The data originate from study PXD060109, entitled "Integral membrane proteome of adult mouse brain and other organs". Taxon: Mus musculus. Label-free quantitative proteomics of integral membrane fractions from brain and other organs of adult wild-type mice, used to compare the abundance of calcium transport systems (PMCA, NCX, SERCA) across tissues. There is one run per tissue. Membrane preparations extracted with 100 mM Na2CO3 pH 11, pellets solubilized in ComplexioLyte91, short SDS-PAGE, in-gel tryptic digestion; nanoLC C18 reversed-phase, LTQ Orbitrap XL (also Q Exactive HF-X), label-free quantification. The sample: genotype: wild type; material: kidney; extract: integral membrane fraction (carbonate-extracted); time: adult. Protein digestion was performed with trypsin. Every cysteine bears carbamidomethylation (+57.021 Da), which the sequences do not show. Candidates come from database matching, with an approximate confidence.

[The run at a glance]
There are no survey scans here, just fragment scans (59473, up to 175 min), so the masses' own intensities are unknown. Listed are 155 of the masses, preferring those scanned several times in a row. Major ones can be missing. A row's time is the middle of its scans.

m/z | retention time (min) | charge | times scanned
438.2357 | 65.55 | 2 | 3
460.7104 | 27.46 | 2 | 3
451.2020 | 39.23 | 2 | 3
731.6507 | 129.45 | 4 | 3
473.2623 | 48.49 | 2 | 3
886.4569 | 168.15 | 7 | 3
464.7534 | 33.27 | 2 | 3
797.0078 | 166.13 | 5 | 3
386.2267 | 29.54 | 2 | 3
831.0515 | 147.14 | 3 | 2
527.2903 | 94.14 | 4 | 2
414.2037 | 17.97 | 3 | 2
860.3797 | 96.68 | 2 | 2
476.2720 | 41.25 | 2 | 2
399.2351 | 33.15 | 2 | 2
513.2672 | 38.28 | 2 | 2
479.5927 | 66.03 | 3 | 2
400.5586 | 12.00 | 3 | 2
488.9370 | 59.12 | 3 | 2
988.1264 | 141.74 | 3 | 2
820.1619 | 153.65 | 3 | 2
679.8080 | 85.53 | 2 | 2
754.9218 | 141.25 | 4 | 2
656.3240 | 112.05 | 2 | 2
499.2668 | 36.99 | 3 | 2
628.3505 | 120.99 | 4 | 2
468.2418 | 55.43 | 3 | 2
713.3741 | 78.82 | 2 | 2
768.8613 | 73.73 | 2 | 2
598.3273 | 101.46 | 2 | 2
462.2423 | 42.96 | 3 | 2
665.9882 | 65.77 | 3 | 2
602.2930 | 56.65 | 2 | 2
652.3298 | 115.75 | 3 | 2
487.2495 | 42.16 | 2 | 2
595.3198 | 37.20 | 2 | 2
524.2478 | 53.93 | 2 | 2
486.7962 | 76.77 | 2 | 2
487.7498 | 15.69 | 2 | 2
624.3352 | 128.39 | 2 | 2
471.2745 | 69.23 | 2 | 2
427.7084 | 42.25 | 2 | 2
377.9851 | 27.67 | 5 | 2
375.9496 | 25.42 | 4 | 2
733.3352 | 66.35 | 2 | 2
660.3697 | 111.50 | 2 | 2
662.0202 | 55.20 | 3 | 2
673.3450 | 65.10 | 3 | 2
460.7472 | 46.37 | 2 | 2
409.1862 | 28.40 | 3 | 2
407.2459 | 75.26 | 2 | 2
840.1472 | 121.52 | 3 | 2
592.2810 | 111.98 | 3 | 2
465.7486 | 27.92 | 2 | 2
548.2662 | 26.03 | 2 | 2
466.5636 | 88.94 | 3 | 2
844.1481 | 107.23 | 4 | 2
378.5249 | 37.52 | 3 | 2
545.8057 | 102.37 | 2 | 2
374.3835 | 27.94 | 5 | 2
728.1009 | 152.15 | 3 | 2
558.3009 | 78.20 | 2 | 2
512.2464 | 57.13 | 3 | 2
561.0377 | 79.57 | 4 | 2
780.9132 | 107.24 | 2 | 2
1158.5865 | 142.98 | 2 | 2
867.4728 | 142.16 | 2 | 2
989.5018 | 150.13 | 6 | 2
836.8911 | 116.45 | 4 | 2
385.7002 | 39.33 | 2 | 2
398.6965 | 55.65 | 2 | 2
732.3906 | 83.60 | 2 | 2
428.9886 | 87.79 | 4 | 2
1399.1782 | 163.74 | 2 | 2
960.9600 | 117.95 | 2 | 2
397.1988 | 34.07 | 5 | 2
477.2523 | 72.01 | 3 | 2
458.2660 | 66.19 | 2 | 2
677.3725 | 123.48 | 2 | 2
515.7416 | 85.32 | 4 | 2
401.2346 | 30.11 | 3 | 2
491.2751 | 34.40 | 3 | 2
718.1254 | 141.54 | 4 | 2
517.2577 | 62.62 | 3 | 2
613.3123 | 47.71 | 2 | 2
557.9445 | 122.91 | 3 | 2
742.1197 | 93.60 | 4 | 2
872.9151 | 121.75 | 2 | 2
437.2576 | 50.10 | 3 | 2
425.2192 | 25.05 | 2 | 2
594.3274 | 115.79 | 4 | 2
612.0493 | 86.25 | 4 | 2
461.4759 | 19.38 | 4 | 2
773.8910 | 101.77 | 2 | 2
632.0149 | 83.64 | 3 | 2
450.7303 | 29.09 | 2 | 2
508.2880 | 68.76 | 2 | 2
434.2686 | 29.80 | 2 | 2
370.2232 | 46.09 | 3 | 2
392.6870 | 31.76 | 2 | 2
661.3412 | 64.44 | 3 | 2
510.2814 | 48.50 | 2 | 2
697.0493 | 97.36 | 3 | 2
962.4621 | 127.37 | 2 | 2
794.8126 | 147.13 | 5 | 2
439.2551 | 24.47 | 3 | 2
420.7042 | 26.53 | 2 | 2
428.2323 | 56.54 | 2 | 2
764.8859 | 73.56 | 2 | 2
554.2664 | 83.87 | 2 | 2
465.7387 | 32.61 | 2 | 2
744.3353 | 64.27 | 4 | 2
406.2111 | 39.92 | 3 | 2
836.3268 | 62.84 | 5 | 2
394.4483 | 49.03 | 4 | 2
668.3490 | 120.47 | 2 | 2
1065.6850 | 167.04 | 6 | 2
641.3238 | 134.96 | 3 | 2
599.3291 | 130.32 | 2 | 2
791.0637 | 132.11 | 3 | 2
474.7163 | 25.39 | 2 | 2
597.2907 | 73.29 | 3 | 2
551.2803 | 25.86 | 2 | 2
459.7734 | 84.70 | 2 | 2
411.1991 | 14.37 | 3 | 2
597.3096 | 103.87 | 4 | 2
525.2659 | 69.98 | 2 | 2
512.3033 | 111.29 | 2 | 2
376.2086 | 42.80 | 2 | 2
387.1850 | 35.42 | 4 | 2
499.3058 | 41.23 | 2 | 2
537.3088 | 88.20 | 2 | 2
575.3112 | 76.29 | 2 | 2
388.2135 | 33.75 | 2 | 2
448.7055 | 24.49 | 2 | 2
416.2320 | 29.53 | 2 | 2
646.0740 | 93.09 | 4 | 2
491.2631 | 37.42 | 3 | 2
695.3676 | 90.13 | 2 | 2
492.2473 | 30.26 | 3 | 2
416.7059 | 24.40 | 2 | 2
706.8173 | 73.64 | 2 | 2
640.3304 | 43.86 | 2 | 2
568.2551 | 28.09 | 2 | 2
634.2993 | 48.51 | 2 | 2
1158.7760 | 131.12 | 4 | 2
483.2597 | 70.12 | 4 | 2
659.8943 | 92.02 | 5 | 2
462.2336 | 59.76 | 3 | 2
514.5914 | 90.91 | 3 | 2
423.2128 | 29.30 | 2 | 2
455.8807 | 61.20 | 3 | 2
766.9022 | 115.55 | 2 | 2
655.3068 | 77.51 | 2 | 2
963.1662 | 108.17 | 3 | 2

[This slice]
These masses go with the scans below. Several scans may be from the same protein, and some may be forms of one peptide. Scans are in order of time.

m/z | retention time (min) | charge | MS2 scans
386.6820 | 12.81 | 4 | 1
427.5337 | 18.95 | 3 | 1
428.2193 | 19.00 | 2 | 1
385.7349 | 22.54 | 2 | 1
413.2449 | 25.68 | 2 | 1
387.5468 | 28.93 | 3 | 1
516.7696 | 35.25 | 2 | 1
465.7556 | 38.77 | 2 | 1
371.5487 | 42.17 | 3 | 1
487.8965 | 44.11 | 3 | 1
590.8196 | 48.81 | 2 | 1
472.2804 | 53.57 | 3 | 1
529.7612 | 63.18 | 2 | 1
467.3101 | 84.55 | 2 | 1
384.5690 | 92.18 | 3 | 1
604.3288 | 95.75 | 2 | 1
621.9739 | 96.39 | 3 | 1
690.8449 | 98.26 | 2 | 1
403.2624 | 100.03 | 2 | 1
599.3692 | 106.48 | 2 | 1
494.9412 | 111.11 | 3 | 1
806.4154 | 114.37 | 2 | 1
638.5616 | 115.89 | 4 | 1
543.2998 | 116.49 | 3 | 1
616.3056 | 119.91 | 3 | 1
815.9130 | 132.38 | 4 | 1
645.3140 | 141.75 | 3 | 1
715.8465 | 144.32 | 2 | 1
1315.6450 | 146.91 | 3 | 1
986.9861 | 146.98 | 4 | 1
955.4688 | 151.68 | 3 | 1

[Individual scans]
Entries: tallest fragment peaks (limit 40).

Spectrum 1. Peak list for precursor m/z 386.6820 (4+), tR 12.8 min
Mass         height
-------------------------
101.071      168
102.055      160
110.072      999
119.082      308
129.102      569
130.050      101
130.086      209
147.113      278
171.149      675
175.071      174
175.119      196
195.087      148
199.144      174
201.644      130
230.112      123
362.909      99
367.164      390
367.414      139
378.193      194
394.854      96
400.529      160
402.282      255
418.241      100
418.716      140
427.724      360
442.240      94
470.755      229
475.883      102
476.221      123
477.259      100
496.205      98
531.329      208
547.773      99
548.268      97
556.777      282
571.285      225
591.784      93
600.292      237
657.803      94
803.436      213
Sequences that fit:
1) TQDSGDHGSQEVRK	0.99
Ions assigned: 101.071 = immonium Q, 102.055 = immonium E, 110.072 = immonium H, 129.102 = y1-H2O, 130.086 = y1-NH3, 147.113 = y1, 195.087 = internal HG, 201.644 = y3++, 230.112 = b2, 400.529 = y11+++, 402.282 = y3, 470.755 = y8++, 531.329 = y4, 547.773 = y10-H2O++, 548.268 = y10-NH3++, 556.777 = y10++, 591.784 = y11-NH3++, 600.292 = y11++, 657.803 = y12++, 803.436 = y7

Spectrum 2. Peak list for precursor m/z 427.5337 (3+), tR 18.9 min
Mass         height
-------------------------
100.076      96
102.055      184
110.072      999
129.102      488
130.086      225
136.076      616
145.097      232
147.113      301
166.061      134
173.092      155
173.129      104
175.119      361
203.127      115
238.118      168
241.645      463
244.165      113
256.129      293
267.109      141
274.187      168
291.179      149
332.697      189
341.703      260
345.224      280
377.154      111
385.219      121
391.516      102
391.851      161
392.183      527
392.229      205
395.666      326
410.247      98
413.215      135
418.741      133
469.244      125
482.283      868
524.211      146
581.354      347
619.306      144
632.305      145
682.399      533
Sequences that fit:
1) IHNHM[+15.9949]PEMQK	0.55
Ions assigned: 102.055 = immonium E, 110.072 = immonium H, 129.102 = y1-H2O, 130.086 = y1-NH3, 147.113 = y1, 632.305 = y5
Further peaks fit a co-eluting peptide: ATTVHAVR (2+, m/z 427.75): 173.092 = b2, 175.119 = y1, 274.187 = y2, 345.224 = y3, 482.283 = y4, 581.354 = y5, 682.399 = y6

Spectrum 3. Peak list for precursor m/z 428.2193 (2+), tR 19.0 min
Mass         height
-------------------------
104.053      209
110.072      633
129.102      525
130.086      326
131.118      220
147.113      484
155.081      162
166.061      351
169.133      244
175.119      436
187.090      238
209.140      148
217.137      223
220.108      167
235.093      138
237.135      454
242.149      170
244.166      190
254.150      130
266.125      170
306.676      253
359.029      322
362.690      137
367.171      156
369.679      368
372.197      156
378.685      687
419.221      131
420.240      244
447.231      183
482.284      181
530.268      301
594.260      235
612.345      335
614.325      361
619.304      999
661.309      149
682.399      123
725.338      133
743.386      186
Sequences that fit:
1) VHSEIDR	0.90
Ions assigned: 110.072 = immonium H, 175.119 = y1, 209.140 = a2, 237.135 = b2, 369.679 = y6-H2O++, 378.685 = y6++, 419.221 = p-H2O++, 619.304 = y5

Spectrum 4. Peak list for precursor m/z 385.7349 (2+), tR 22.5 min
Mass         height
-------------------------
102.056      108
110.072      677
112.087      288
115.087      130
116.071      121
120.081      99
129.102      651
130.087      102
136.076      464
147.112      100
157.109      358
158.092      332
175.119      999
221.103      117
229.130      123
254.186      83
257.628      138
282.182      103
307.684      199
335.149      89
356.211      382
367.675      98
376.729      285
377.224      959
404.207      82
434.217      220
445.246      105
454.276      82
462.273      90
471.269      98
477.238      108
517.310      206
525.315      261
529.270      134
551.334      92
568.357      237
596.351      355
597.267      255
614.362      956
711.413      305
Sequences that fit:
1) RPSLAAR	0.99
Ions assigned: 112.087 = immonium R-NH3, 157.109 = y1-H2O, 158.092 = y1-NH3, 175.119 = y1, 229.130 = y2-NH3, 307.684 = y6++, 376.729 = p-H2O++, 377.224 = p-NH3++, 454.276 = b4, 517.310 = y5, 525.315 = b5, 568.357 = a6, 596.351 = b6, 614.362 = y6

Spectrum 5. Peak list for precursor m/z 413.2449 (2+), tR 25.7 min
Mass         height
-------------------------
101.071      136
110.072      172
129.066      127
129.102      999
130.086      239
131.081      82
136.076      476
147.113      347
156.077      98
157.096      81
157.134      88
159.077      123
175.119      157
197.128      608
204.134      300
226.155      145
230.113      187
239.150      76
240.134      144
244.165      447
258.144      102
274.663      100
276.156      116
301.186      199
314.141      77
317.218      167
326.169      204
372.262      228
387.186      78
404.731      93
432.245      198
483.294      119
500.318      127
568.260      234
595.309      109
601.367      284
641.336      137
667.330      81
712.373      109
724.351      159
Sequences that fit:
1) [-17.0265]-QITQKPK	0.99
Ions assigned: 101.071 = immonium Q, 129.102 = y1-H2O, 130.086 = y1-NH3, 147.113 = y1, 197.128 = a2, 226.155 = y2-H2O, 244.165 = y2, 301.186 = y5++, 326.169 = b3, 372.262 = y3, 404.731 = p-NH3++, 483.294 = y4-NH3, 500.318 = y4, 601.367 = y5
Further peaks fit a co-eluting peptide: TGVYEEK (2+, m/z 413.20): 159.077 = b2, 258.144 = b3, 276.156 = y2, 568.260 = y4, 667.330 = y5, 724.351 = y6

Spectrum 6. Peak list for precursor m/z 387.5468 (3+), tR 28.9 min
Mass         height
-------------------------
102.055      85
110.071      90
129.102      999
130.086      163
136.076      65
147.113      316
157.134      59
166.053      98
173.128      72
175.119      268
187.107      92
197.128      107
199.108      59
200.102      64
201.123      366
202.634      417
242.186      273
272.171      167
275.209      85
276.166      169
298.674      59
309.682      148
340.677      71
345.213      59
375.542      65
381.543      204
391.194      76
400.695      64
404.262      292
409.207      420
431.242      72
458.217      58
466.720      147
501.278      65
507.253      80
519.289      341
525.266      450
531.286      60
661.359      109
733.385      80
Sequences that fit:
1) EGLKDVDTRK	0.99
Ions assigned: 102.055 = a1, 129.102 = y1-H2O, 130.086 = y1-NH3, 147.113 = y1, 202.634 = y3++, 309.682 = y5++, 381.543 = p-H2O+++, 404.262 = y3, 431.242 = y7++, 501.278 = y4-H2O, 519.289 = y4, 525.266 = b5-H2O, 733.385 = y6

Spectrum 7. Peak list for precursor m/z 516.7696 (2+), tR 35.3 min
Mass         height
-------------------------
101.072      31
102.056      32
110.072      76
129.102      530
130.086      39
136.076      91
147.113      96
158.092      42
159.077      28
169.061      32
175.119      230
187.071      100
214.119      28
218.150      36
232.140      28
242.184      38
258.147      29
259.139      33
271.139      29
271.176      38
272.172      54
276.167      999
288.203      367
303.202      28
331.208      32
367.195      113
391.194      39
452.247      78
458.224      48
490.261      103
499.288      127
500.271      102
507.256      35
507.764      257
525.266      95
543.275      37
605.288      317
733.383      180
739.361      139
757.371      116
Compared with scan 6, the neutral mass is about 128.09 Da lighter. Moved by the same mass, divided by the ion's charge: that scan's y3 to 276.167 (y2 here), y4 to 391.194 (y3 here), y6 to 605.288 (y5 here), y7++ to 367.195 (y6++ here).
Sequences that fit:
1) EGLKDVDTR	0.99
Ions assigned: 102.056 = a1, 158.092 = y1-NH3, 159.077 = a2, 169.061 = b2-H2O, 175.119 = y1, 187.071 = b2, 242.184 = internal LK, 259.139 = y2-NH3, 276.167 = y2, 367.195 = y6++, 391.194 = y3, 452.247 = y8++, 458.224 = internal KDVD, 490.261 = y4, 507.764 = p-H2O++, 525.266 = b5-H2O, 543.275 = b5, 605.288 = y5, 733.383 = y6, 739.361 = b7-H2O, 757.371 = b7

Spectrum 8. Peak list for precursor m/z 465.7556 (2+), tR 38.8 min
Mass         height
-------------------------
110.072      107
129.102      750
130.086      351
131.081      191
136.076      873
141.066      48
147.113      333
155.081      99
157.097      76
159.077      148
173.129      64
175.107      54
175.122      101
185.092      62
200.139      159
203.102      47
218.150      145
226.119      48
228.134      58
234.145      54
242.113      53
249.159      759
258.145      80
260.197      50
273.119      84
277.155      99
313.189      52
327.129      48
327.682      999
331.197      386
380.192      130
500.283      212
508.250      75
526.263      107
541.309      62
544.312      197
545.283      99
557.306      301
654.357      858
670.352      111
Sequences that fit:
1) YLPGPQQK	0.98
Ions assigned: 129.102 = y1-H2O, 130.086 = y1-NH3, 136.076 = immonium Y, 147.113 = y1, 155.081 = internal PG, 226.119 = internal PQ, 249.159 = a2, 258.145 = y2-NH3, 277.155 = b2, 327.682 = y6++, 380.192 = internal PGPQ, 500.283 = y4, 508.250 = internal PGPQQ, 557.306 = y5, 654.357 = y6

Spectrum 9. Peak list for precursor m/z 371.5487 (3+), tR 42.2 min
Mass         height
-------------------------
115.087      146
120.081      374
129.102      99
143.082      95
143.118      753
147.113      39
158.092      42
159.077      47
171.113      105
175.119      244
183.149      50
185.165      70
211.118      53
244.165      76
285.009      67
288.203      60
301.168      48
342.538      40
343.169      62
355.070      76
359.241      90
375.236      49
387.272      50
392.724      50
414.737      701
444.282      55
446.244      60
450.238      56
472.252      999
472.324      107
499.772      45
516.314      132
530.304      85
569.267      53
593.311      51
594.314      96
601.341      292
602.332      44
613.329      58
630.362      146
Sequences that fit:
1) SPINEKPSLK	0.60
Ions assigned: 129.102 = y1-H2O, 147.113 = y1, 342.538 = y9+++, 444.282 = y4

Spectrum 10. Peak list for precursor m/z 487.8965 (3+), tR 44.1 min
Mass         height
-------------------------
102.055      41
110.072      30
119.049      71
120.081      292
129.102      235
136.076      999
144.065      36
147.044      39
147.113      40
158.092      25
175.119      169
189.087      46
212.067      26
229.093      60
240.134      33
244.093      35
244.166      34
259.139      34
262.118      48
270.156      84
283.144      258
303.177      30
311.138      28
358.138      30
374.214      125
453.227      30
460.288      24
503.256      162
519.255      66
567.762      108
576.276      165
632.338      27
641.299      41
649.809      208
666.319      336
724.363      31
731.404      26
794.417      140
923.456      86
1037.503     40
Sequences that fit:
1) YFNNEKYEAQR	0.99
Ions assigned: 102.055 = immonium E, 120.081 = immonium F, 136.076 = immonium Y, 158.092 = y1-NH3, 175.119 = y1, 229.093 = internal NN, 244.093 = internal NE, 262.118 = internal FN, 283.144 = a2, 303.177 = y2, 311.138 = b2, 358.138 = internal NNE, 374.214 = y3, 453.227 = y7-H2O++, 503.256 = y4, 519.255 = y8++, 567.762 = y9-NH3++, 576.276 = y9++, 641.299 = y10-NH3++, 649.809 = y10++, 666.319 = y5, 794.417 = y6, 923.456 = y7, 1037.503 = y8

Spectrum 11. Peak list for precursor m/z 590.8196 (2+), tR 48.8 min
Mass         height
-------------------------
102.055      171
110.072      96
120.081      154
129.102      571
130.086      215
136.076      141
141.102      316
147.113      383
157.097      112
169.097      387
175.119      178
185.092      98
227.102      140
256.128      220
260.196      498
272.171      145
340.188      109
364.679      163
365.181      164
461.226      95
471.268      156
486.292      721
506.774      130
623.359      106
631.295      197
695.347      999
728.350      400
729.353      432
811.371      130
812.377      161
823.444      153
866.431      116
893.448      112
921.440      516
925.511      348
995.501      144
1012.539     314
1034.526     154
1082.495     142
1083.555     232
Sequences that fit:
1) PASPARDPELK	0.99
Ions assigned: 102.055 = immonium E, 129.102 = y1-H2O, 130.086 = y1-NH3, 141.102 = a2, 147.113 = y1, 157.097 = internal SP-CO, 169.097 = b2, 185.092 = internal SP, 227.102 = internal PE, 256.128 = b3, 260.196 = y2, 340.188 = internal PEL, 461.226 = b9++, 486.292 = y4, 506.774 = y9++, 695.347 = b7, 893.448 = a9, 921.440 = b9, 925.511 = y8, 1012.539 = y9, 1034.526 = b10

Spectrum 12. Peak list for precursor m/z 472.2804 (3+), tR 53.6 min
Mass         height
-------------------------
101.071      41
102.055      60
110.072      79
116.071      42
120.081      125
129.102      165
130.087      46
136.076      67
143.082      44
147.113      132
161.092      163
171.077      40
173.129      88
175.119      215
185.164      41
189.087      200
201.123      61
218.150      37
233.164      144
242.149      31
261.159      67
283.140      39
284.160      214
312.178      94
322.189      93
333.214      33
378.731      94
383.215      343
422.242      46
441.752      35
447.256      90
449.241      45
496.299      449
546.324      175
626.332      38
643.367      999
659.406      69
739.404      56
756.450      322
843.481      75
Sequences that fit:
1) KKLQEEIVNSVK	0.90
Ions assigned: 101.071 = immonium Q, 102.055 = immonium E, 129.102 = b2++, 130.087 = y1-NH3, 147.113 = y1, 333.214 = y3, 447.256 = y4, 546.324 = y5, 659.406 = y6, 739.404 = b6-NH3
Further peaks fit a co-eluting peptide: TSIFIAHR (2+, m/z 472.77): 175.119 = y1, 189.087 = b2, 312.178 = y2, 383.215 = y3, 449.241 = b4, 496.299 = y4, 643.367 = y5, 756.450 = y6, 843.481 = y7

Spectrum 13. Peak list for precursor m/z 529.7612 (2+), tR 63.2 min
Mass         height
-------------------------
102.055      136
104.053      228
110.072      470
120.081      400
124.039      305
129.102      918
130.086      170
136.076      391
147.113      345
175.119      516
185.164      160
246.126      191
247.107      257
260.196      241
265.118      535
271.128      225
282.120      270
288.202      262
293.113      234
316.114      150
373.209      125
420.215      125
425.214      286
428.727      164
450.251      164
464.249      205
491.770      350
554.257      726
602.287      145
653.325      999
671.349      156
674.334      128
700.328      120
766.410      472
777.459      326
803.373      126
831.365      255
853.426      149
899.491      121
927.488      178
Sequences that fit:
1) EYIVEYSR	0.99
Ions assigned: 102.055 = a1, 136.076 = immonium Y, 175.119 = y1, 265.118 = a2, 293.113 = b2, 425.214 = y3, 554.257 = y4, 653.325 = y5, 766.410 = y6

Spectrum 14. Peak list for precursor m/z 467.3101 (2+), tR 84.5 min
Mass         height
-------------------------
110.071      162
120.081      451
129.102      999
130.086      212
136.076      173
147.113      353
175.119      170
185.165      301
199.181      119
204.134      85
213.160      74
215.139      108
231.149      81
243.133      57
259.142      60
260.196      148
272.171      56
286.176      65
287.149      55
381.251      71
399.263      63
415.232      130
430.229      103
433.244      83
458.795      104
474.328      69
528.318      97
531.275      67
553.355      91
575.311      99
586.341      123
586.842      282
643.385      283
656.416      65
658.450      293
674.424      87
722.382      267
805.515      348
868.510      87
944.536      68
Sequences that fit:
1) KFALTILK	0.99
Ions assigned: 120.081 = immonium F, 129.102 = y1-H2O, 130.086 = y1-NH3, 147.113 = y1, 259.142 = b2-NH3, 260.196 = y2, 272.171 = b5-H2O++, 286.176 = internal ALT, 399.263 = internal ALTI, 433.244 = internal FALT, 458.795 = p-NH3++, 474.328 = y4, 656.416 = b6-H2O, 658.450 = y6, 674.424 = b6, 805.515 = y7

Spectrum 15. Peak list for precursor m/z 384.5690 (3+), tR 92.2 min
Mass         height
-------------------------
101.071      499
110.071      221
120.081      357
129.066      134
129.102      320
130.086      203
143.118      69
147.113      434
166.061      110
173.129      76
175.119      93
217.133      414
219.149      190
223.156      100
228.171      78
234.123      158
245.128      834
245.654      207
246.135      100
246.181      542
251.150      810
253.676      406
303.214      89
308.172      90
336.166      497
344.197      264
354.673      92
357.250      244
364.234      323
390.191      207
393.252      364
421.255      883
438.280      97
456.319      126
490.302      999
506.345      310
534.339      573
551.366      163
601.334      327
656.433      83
Sequences that fit:
1) LHLGIQPFVK	0.99
Ions assigned: 101.071 = immonium Q, 110.071 = immonium H, 120.081 = immonium F, 129.102 = y1-H2O, 130.086 = y1-NH3, 147.113 = y1, 217.133 = internal PF-CO, 223.156 = a2, 228.171 = y2-H2O, 245.128 = internal PF, 245.654 = y4++, 246.181 = y2, 251.150 = b2, 308.172 = internal HLG, 344.197 = internal PFV, 364.234 = b3, 393.252 = y3, 421.255 = b4, 490.302 = y4, 506.345 = a5, 534.339 = b5, 601.334 = y5-NH3

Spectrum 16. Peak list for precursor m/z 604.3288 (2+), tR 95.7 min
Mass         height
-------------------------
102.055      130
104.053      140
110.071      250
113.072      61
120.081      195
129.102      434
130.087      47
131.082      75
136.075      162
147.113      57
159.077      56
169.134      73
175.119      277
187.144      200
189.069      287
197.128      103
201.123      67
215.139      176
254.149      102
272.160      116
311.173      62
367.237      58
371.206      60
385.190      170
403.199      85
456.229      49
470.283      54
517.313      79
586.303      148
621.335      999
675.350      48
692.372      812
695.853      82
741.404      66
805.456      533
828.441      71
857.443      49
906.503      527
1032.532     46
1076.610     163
Sequences that fit:
1) MGLTLAPVSYR	0.99
Ions assigned: 104.053 = immonium M, 136.075 = immonium Y, 169.134 = internal PV-CO, 175.119 = y1, 187.144 = internal LT-CO, 189.069 = b2, 197.128 = internal PV, 215.139 = internal LT, 254.149 = internal GLT-H2O, 272.160 = internal GLT, 311.173 = y5++, 385.190 = b4-H2O, 403.199 = b4, 621.335 = y5, 675.350 = y6-NH3, 692.372 = y6, 805.456 = y7, 906.503 = y8, 1076.610 = y10

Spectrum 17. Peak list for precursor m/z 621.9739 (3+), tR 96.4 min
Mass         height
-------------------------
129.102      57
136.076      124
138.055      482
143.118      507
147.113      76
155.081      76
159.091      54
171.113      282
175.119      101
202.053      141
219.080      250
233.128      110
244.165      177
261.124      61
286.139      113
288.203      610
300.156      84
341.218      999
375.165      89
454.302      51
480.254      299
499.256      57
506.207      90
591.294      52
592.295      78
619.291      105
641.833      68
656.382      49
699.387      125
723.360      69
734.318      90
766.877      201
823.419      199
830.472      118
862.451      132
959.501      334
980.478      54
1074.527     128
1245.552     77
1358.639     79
Sequences that fit:
1) AM[+15.9949]LSYVWPEDRPDLR	0.99
Ions assigned: 136.076 = immonium Y, 155.081 = b2-CH4SO, 159.091 = immonium W, 175.119 = y1, 219.080 = b2, 288.203 = y2, 499.256 = y8++, 592.295 = y9++, 641.833 = y10++, 656.382 = y5, 723.360 = y11++, 766.877 = y12++, 823.419 = y13++, 980.478 = y8-NH3
Further peaks fit a co-eluting peptide: GLDPYNMLPPK (2+, m/z 622.82): 147.113 = y1, 171.113 = b2, 244.165 = y2, 286.139 = b3, 341.218 = y3, 454.302 = y4, 699.387 = y6, 862.451 = y7, 959.501 = y8, 1074.527 = y9

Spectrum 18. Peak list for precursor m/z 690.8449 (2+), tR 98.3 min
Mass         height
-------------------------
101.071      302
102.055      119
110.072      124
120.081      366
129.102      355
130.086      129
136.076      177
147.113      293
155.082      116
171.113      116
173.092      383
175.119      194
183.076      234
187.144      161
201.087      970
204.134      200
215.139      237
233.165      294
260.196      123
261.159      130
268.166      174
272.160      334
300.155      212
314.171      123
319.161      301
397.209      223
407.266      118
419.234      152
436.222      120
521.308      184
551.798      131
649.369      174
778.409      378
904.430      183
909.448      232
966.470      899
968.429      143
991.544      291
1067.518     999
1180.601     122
Sequences that fit:
1) EAITGMEQNFLK	0.99
Ions assigned: 101.071 = immonium Q, 102.055 = a1, 120.081 = immonium F, 129.102 = y1-H2O, 130.086 = y1-NH3, 147.113 = y1, 173.092 = a2, 183.076 = b2-H2O, 187.144 = internal IT-CO, 201.087 = b2, 215.139 = internal IT, 233.165 = internal FL-CO, 260.196 = y2, 261.159 = internal FL, 272.160 = internal ITG, 314.171 = b3, 397.209 = b4-H2O, 407.266 = y3, 521.308 = y4, 649.369 = y5, 778.409 = y6, 909.448 = y7, 966.470 = y8, 1067.518 = y9, 1180.601 = y10

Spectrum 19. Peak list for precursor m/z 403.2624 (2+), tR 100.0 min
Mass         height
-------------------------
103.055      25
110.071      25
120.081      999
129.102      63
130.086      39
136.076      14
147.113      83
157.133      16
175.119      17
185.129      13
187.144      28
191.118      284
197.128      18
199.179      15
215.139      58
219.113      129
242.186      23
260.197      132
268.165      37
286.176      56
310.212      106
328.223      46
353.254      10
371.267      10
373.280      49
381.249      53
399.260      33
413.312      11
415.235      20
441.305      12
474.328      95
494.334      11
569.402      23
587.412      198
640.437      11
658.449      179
Against scan 14, the neutral mass is about 128.10 Da lighter. Recurring here: that scan's y1, y2, y4 and y6.
Sequences that fit:
1) FALTILK	0.98
Ions assigned: 120.081 = immonium F, 129.102 = y1-H2O, 130.086 = y1-NH3, 147.113 = y1, 157.133 = internal AL-CO, 185.129 = internal AL, 187.144 = internal LT-CO, 191.118 = a2, 197.128 = internal LT-H2O, 215.139 = internal LT, 219.113 = b2, 242.186 = y2-H2O, 260.197 = y2, 268.165 = internal ALT-H2O, 286.176 = internal ALT, 310.212 = internal LTI-H2O, 328.223 = internal LTI, 373.280 = y3, 399.260 = internal ALTI, 415.235 = b4-H2O, 441.305 = internal LTIL, 474.328 = y4, 569.402 = y5-H2O, 587.412 = y5, 640.437 = y6-H2O, 658.449 = y6

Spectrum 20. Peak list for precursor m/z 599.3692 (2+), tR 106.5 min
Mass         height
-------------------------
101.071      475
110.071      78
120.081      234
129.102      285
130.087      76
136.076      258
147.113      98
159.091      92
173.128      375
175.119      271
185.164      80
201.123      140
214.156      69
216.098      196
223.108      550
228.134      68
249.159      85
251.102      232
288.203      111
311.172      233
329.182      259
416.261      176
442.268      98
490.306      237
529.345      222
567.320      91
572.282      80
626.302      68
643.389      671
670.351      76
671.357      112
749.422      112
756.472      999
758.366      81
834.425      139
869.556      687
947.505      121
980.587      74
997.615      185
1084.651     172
Sequences that fit:
1) LSQLLNLQLR	0.99
Ions assigned: 101.071 = immonium Q, 173.128 = a2, 175.119 = y1, 201.123 = b2, 216.098 = internal SQ, 228.134 = internal LN, 288.203 = y2, 311.172 = b3-H2O, 329.182 = b3, 416.261 = y3, 442.268 = b4, 529.345 = y4, 643.389 = y5, 756.472 = y6, 869.556 = y7, 980.587 = y8-NH3, 997.615 = y8, 1084.651 = y9

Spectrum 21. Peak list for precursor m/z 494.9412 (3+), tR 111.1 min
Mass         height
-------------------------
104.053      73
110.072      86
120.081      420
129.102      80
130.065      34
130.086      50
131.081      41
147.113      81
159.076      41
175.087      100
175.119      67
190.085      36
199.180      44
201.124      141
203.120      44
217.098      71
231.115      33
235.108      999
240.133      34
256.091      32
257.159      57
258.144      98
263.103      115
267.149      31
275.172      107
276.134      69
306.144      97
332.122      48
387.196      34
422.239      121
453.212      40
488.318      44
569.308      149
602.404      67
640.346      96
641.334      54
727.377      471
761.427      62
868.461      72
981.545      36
Sequences that fit:
1) GTMVLINLTDLHR	0.85
Ions assigned: 104.053 = immonium M, 110.072 = immonium H, 131.081 = a2, 159.076 = b2, 175.119 = y1, 641.334 = y5, 868.461 = y7, 981.545 = y8
Further peaks fit a co-eluting peptide: DFSAFFQK (2+, m/z 495.24): 147.113 = y1, 263.103 = b2, 275.172 = y2, 422.239 = y3, 569.308 = y4, 640.346 = y5, 727.377 = y6

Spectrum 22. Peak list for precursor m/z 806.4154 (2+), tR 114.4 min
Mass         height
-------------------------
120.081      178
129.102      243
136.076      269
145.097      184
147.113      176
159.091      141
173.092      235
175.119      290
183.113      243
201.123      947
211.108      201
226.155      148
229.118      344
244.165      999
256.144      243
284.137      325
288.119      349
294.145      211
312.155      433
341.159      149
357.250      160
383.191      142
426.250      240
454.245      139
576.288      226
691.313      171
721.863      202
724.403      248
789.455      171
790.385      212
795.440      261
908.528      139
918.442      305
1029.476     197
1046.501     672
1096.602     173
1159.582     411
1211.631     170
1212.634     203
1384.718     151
Sequences that fit:
1) EVTADSTLAGFYLPK	0.99
Ions assigned: 120.081 = immonium F, 129.102 = y1-H2O, 136.076 = immonium Y, 145.097 = internal TA-CO, 147.113 = y1, 173.092 = internal TA, 201.123 = a2, 211.108 = b2-H2O, 226.155 = y2-H2O, 229.118 = b2, 244.165 = y2, 288.119 = internal TAD, 312.155 = b3-H2O, 357.250 = y3, 383.191 = b4-H2O, 724.403 = y6, 795.440 = y7, 908.528 = y8, 1096.602 = y10, 1211.631 = y11, 1212.634 = y11 iso1

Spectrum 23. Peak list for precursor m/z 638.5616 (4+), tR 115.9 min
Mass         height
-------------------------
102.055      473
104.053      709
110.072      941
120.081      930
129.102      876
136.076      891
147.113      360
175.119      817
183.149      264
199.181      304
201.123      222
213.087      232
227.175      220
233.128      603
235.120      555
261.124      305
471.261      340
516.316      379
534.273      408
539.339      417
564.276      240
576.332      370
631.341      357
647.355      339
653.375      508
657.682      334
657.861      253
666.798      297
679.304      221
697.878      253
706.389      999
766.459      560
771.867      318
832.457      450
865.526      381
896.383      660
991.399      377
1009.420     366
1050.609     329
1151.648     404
Sequences that fit:
1) HPTLDDQDSMPYTNAVIHEVLR	0.99
Ions assigned: 102.055 = immonium E, 104.053 = immonium M, 110.072 = immonium H, 136.076 = immonium Y, 175.119 = y1, 233.128 = internal PY-CO, 235.120 = b2, 261.124 = internal PY, 471.261 = y12+++, 516.316 = y4, 564.276 = b5, 576.332 = y10++, 653.375 = y5, 657.861 = y11++, 679.304 = b6, 697.878 = y12-NH3++, 706.389 = y12++, 766.459 = y6, 865.526 = y7, 1009.420 = b9, 1050.609 = y9, 1151.648 = y10

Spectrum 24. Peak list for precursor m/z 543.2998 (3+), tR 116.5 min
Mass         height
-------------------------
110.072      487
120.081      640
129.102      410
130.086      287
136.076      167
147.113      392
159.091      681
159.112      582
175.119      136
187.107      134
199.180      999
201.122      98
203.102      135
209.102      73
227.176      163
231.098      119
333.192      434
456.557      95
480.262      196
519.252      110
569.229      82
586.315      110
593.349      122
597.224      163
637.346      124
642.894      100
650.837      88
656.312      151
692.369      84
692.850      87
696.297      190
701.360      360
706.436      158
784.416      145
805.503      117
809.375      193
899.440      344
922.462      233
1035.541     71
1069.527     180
Sequences that fit:
1) IITENDHVLLFWK	0.99
Ions assigned: 110.072 = immonium H, 120.081 = immonium F, 129.102 = y1-H2O, 130.086 = y1-NH3, 147.113 = y1, 159.091 = immonium W, 199.180 = a2, 203.102 = internal TE-CO, 227.176 = b2, 231.098 = internal TE, 333.192 = y2, 480.262 = y3, 586.315 = y9++, 593.349 = y4, 650.837 = y10++, 692.850 = y11-NH3++, 701.360 = y11++, 706.436 = y5, 805.503 = y6, 922.462 = b8, 1035.541 = b9

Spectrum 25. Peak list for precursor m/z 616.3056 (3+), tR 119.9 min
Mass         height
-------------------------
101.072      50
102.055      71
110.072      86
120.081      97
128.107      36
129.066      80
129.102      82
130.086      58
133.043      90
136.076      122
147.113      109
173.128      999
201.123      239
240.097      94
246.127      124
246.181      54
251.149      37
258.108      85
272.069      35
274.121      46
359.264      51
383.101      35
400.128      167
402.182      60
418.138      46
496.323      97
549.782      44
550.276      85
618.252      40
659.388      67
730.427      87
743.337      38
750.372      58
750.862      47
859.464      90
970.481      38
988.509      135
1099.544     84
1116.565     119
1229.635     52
Sequences that fit:
1) SLEQCIQEEAYHLVK	0.99
Ions assigned: 101.072 = immonium Q, 102.055 = immonium E, 110.072 = immonium H, 129.102 = y1-H2O, 130.086 = y1-NH3, 133.043 = immonium C(cam), 136.076 = immonium Y, 147.113 = y1, 173.128 = a2, 201.123 = b2, 240.097 = internal EQ-H2O, 246.127 = internal CI-CO, 246.181 = y2, 251.149 = internal HL, 258.108 = internal EQ, 274.121 = internal CI, 359.264 = y3, 400.128 = internal EQC-H2O, 402.182 = internal QCI, 418.138 = internal EQC, 496.323 = y4, 549.782 = y9-H2O++, 550.276 = y9-NH3++, 618.252 = b5, 659.388 = y5, 730.427 = y6, 750.372 = y12-H2O++, 750.862 = y12-NH3++, 859.464 = y7, 988.509 = y8, 1099.544 = y9-NH3, 1116.565 = y9

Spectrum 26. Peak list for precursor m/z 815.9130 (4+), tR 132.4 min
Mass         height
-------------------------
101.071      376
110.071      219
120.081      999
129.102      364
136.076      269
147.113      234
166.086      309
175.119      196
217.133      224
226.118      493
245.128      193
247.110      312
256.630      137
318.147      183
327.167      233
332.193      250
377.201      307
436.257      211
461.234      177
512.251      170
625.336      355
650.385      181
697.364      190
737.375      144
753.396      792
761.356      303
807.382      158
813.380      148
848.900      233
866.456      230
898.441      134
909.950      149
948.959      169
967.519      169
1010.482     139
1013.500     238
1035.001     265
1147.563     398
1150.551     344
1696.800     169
Sequences that fit:
1) VM[+15.9949]APPLQITPQTATVAFDNVHFEYIEGQK	0.99
Ions assigned: 101.071 = immonium Q, 110.071 = immonium H, 120.081 = immonium F, 129.102 = y1-H2O, 136.076 = immonium Y, 147.113 = y1, 226.118 = internal PQ, 247.110 = b2, 318.147 = b3, 327.167 = internal TPQ, 332.193 = y3, 436.257 = internal PPLQ, 461.234 = y4, 512.251 = b5, 625.336 = b6, 650.385 = internal PPLQIT, 737.375 = y6, 753.396 = b7, 813.380 = y13++, 848.900 = y14++, 898.441 = y15++, 948.959 = y16++, 967.519 = b9, 1013.500 = y8, 1035.001 = y18++, 1147.563 = y20++, 1150.551 = y9, 1696.800 = y14

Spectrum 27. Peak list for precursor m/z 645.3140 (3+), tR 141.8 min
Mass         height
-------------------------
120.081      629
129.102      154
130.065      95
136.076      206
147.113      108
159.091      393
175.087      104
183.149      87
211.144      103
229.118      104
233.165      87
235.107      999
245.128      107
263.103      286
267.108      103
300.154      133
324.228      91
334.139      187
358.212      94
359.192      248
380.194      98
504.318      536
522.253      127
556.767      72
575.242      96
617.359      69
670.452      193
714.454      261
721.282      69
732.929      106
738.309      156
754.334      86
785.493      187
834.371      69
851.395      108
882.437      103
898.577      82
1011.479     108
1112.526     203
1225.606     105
Sequences that fit:
1) DFIDAFLTEMTKYPDK	0.99
Ions assigned: 120.081 = immonium F, 129.102 = y1-H2O, 136.076 = immonium Y, 147.113 = y1, 229.118 = internal ID, 235.107 = a2, 263.103 = b2, 300.154 = internal IDA, 334.139 = internal DAF, 359.192 = y3, 522.253 = y4, 556.767 = y9++, 882.437 = y7, 1011.479 = y8, 1112.526 = y9, 1225.606 = y10

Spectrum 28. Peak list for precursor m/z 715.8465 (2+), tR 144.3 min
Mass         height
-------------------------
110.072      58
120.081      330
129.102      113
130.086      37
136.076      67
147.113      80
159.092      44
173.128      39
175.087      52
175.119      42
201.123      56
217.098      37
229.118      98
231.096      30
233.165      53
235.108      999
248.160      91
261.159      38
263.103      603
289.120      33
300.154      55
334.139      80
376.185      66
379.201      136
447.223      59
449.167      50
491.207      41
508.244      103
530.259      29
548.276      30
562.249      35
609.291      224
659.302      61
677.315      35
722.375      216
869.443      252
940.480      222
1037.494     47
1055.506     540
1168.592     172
Against scan 27, this peptide measures about 503.24 Da lighter. The peaks in common include that scan's b2 and y1. Moved by the same mass: scan 27's y7 to 379.201 (y3 here), y8 to 508.244 (y4 here), y9 to 609.291 (y5 here), y10 to 722.375 (y6 here).
Sequences that fit:
1) DFIDAFLTEMTK	0.99
Ions assigned: 120.081 = immonium F, 129.102 = y1-H2O, 130.086 = y1-NH3, 147.113 = y1, 201.123 = internal ID-CO, 229.118 = internal ID, 231.096 = internal TE, 233.165 = internal FI-CO, 235.108 = a2, 248.160 = y2, 261.159 = internal FI, 263.103 = b2, 300.154 = internal IDA, 334.139 = internal DAF, 376.185 = b3, 379.201 = y3, 447.223 = internal FIDA, 508.244 = y4, 562.249 = b5, 609.291 = y5, 722.375 = y6, 869.443 = y7, 940.480 = y8, 1037.494 = y9-H2O, 1055.506 = y9, 1168.592 = y10

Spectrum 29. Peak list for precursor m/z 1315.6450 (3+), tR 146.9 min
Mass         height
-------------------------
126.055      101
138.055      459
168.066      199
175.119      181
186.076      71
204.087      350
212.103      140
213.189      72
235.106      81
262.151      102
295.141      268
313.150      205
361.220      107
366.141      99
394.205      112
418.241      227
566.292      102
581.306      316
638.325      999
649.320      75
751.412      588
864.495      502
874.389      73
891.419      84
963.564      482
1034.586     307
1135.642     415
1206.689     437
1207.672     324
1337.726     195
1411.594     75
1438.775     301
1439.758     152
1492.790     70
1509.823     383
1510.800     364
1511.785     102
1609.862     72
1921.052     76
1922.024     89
Sequences that fit:
1) YAVDSLNQMSGNMLNLSDAPNTVATMATAVLIGYGVSR	0.99
Ions assigned: 175.119 = y1, 212.103 = internal PN, 235.106 = b2, 262.151 = y2, 295.141 = internal PNT-H2O, 313.150 = internal PNT, 361.220 = y3, 418.241 = y4, 581.306 = y5, 638.325 = y6, 649.320 = b6, 751.412 = y7, 864.495 = y8, 874.389 = b8-NH3, 891.419 = b8, 963.564 = y9, 1034.586 = y10, 1135.642 = y11, 1206.689 = y12, 1337.726 = y13, 1411.594 = b13, 1438.775 = y14, 1492.790 = y15-NH3, 1509.823 = y15

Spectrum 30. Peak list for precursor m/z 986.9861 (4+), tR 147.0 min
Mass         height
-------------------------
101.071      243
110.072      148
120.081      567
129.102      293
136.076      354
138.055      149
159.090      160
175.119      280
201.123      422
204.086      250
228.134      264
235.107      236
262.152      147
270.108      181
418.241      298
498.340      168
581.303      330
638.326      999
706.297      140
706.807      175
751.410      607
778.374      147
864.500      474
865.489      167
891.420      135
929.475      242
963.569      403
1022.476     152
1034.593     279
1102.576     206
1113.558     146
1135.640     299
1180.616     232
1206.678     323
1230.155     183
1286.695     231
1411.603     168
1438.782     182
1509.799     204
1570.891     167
Same neutral mass as scan 29, in a different charge state and at about the same time. Recurring here: scan 29's y7, y8, y9, y10, y11, y12, y14 and y15.
Sequences that fit:
1) YAVDSLNQMSGNMLNLSDAPNTVATMATAVLIGYGVSR	0.90
Ions assigned: 101.071 = immonium Q, 136.076 = immonium Y, 175.119 = y1, 201.123 = internal SL, 228.134 = internal LN, 235.107 = b2, 262.152 = y2, 418.241 = y4, 581.303 = y5, 638.326 = y6, 751.410 = y7, 864.500 = y8, 891.420 = b8, 963.569 = y9, 1022.476 = b9, 1034.593 = y10, 1135.640 = y11, 1206.678 = y12, 1411.603 = b13, 1438.782 = y14, 1509.799 = y15

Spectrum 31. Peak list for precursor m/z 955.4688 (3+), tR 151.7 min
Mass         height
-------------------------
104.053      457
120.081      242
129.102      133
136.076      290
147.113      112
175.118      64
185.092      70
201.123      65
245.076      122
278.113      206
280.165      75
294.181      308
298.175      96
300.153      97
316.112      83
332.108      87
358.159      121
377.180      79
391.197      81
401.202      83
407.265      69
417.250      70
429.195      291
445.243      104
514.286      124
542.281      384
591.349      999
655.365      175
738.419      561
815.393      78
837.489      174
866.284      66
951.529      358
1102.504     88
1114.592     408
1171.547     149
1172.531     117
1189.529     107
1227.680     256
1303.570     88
Sequences that fit:
1) LADEIICSEASMMSVLYNVFPSIFK	0.99
Ions assigned: 104.053 = immonium M, 120.081 = immonium F, 129.102 = y1-H2O, 136.076 = immonium Y, 147.113 = y1, 185.092 = internal PS, 201.123 = internal SI, 245.076 = internal DE, 278.113 = internal YN, 280.165 = internal PSI-H2O, 294.181 = y2, 298.175 = internal PSI, 300.153 = b3, 316.112 = internal ADE, 358.159 = internal DEI, 377.180 = internal YNV, 391.197 = internal LYN, 401.202 = a4, 407.265 = y3, 429.195 = b4, 445.243 = internal FPSI, 514.286 = a5, 542.281 = b5, 591.349 = y5, 655.365 = b6, 738.419 = y6, 815.393 = b7, 837.489 = y7, 951.529 = y8, 1102.504 = b10, 1114.592 = y9, 1189.529 = b11, 1227.680 = y10

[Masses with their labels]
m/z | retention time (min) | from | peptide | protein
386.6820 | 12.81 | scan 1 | TQDSGDHGSQEVRK | Lad1
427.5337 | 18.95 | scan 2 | IHNHM[+15.9949]PEMQK (uncertain) | Oxa1l, if the peptide is right
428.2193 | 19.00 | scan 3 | VHSEIDR | Cyp2j11
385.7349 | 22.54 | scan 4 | RPSLAAR | Cyp2j11
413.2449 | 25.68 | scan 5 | [-17.0265]-QITQKPK | Pgap1
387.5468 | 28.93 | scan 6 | EGLKDVDTRK | Abcb7
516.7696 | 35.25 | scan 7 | EGLKDVDTR | Abcb7
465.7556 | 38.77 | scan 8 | YLPGPQQK | Cyp2j11
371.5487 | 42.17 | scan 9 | SPINEKPSLK (uncertain) | Cyp2j11, if the peptide is right
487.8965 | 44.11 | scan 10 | YFNNEKYEAQR | Abcb7
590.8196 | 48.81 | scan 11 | PASPARDPELK | Dmac1
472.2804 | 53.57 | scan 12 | KKLQEEIVNSVK | Abcb7
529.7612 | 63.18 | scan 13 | EYIVEYSR | Sorl1
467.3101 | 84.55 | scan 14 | KFALTILK | Cyp2j11
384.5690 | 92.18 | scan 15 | LHLGIQPFVK | Cyp2j11
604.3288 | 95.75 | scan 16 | MGLTLAPVSYR | Cyp2j11
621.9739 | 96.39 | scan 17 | AM[+15.9949]LSYVWPEDRPDLR | Abcb7
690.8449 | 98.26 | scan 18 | EAITGMEQNFLK | Cyp2j11
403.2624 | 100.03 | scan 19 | FALTILK | Cyp2j11
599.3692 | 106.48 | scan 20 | LSQLLNLQLR | Sorl1
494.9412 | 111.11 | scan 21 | GTMVLINLTDLHR | Cyp2j11
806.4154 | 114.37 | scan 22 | EVTADSTLAGFYLPK | Cyp2j11
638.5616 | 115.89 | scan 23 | HPTLDDQDSMPYTNAVIHEVLR | Cyp2j11
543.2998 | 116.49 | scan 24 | IITENDHVLLFWK | Sorl1
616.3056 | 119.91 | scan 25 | SLEQCIQEEAYHLVK | Cyp2j11
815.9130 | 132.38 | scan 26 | VM[+15.9949]APPLQITPQTATVAFDNVHFEYIEGQK | Abcb7
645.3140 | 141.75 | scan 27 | DFIDAFLTEMTKYPDK | Cyp2j11
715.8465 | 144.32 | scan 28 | DFIDAFLTEMTK | Cyp2j11
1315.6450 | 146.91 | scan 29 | YAVDSLNQMSGNMLNLSDAPNTVATMATAVLIGYGVSR | Abcb7
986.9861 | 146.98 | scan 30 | YAVDSLNQMSGNMLNLSDAPNTVATMATAVLIGYGVSR | Abcb7
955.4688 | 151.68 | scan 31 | LADEIICSEASMMSVLYNVFPSIFK | Cyp2j11

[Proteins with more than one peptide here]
- Scans 3, 4, 8, 14, 15, 16, 18, 19, 21, 22, 23, 25, 27, 28 and 31: 15 peptides of unspecific monooxygenase (Cyp2j11, Q3UNV2). These scans cover residues 66-75, 101-119, 141-148, 156-170, 216-248, 278-293, 339-345, 352-373, 385-412 and 487-497 of its 504 residues. Scan 9 may belong here too.
- Scans 6, 7, 10, 12, 17, 26, 29 and 30: 7 peptides of Iron-sulfur clusters transporter ABCB7, mitochondrial (Abcb7, Q61102). These scans cover residues 110-119, 123-137, 163-200, 345-355, 458-486 and 734-745 of its 752 residues.
- Scans 13, 20 and 24: 3 peptides of Sortilin-related receptor (Sorl1, O88307). These scans cover residues 481-490, 1685-1692 and 2033-2045 of its 2215 residues.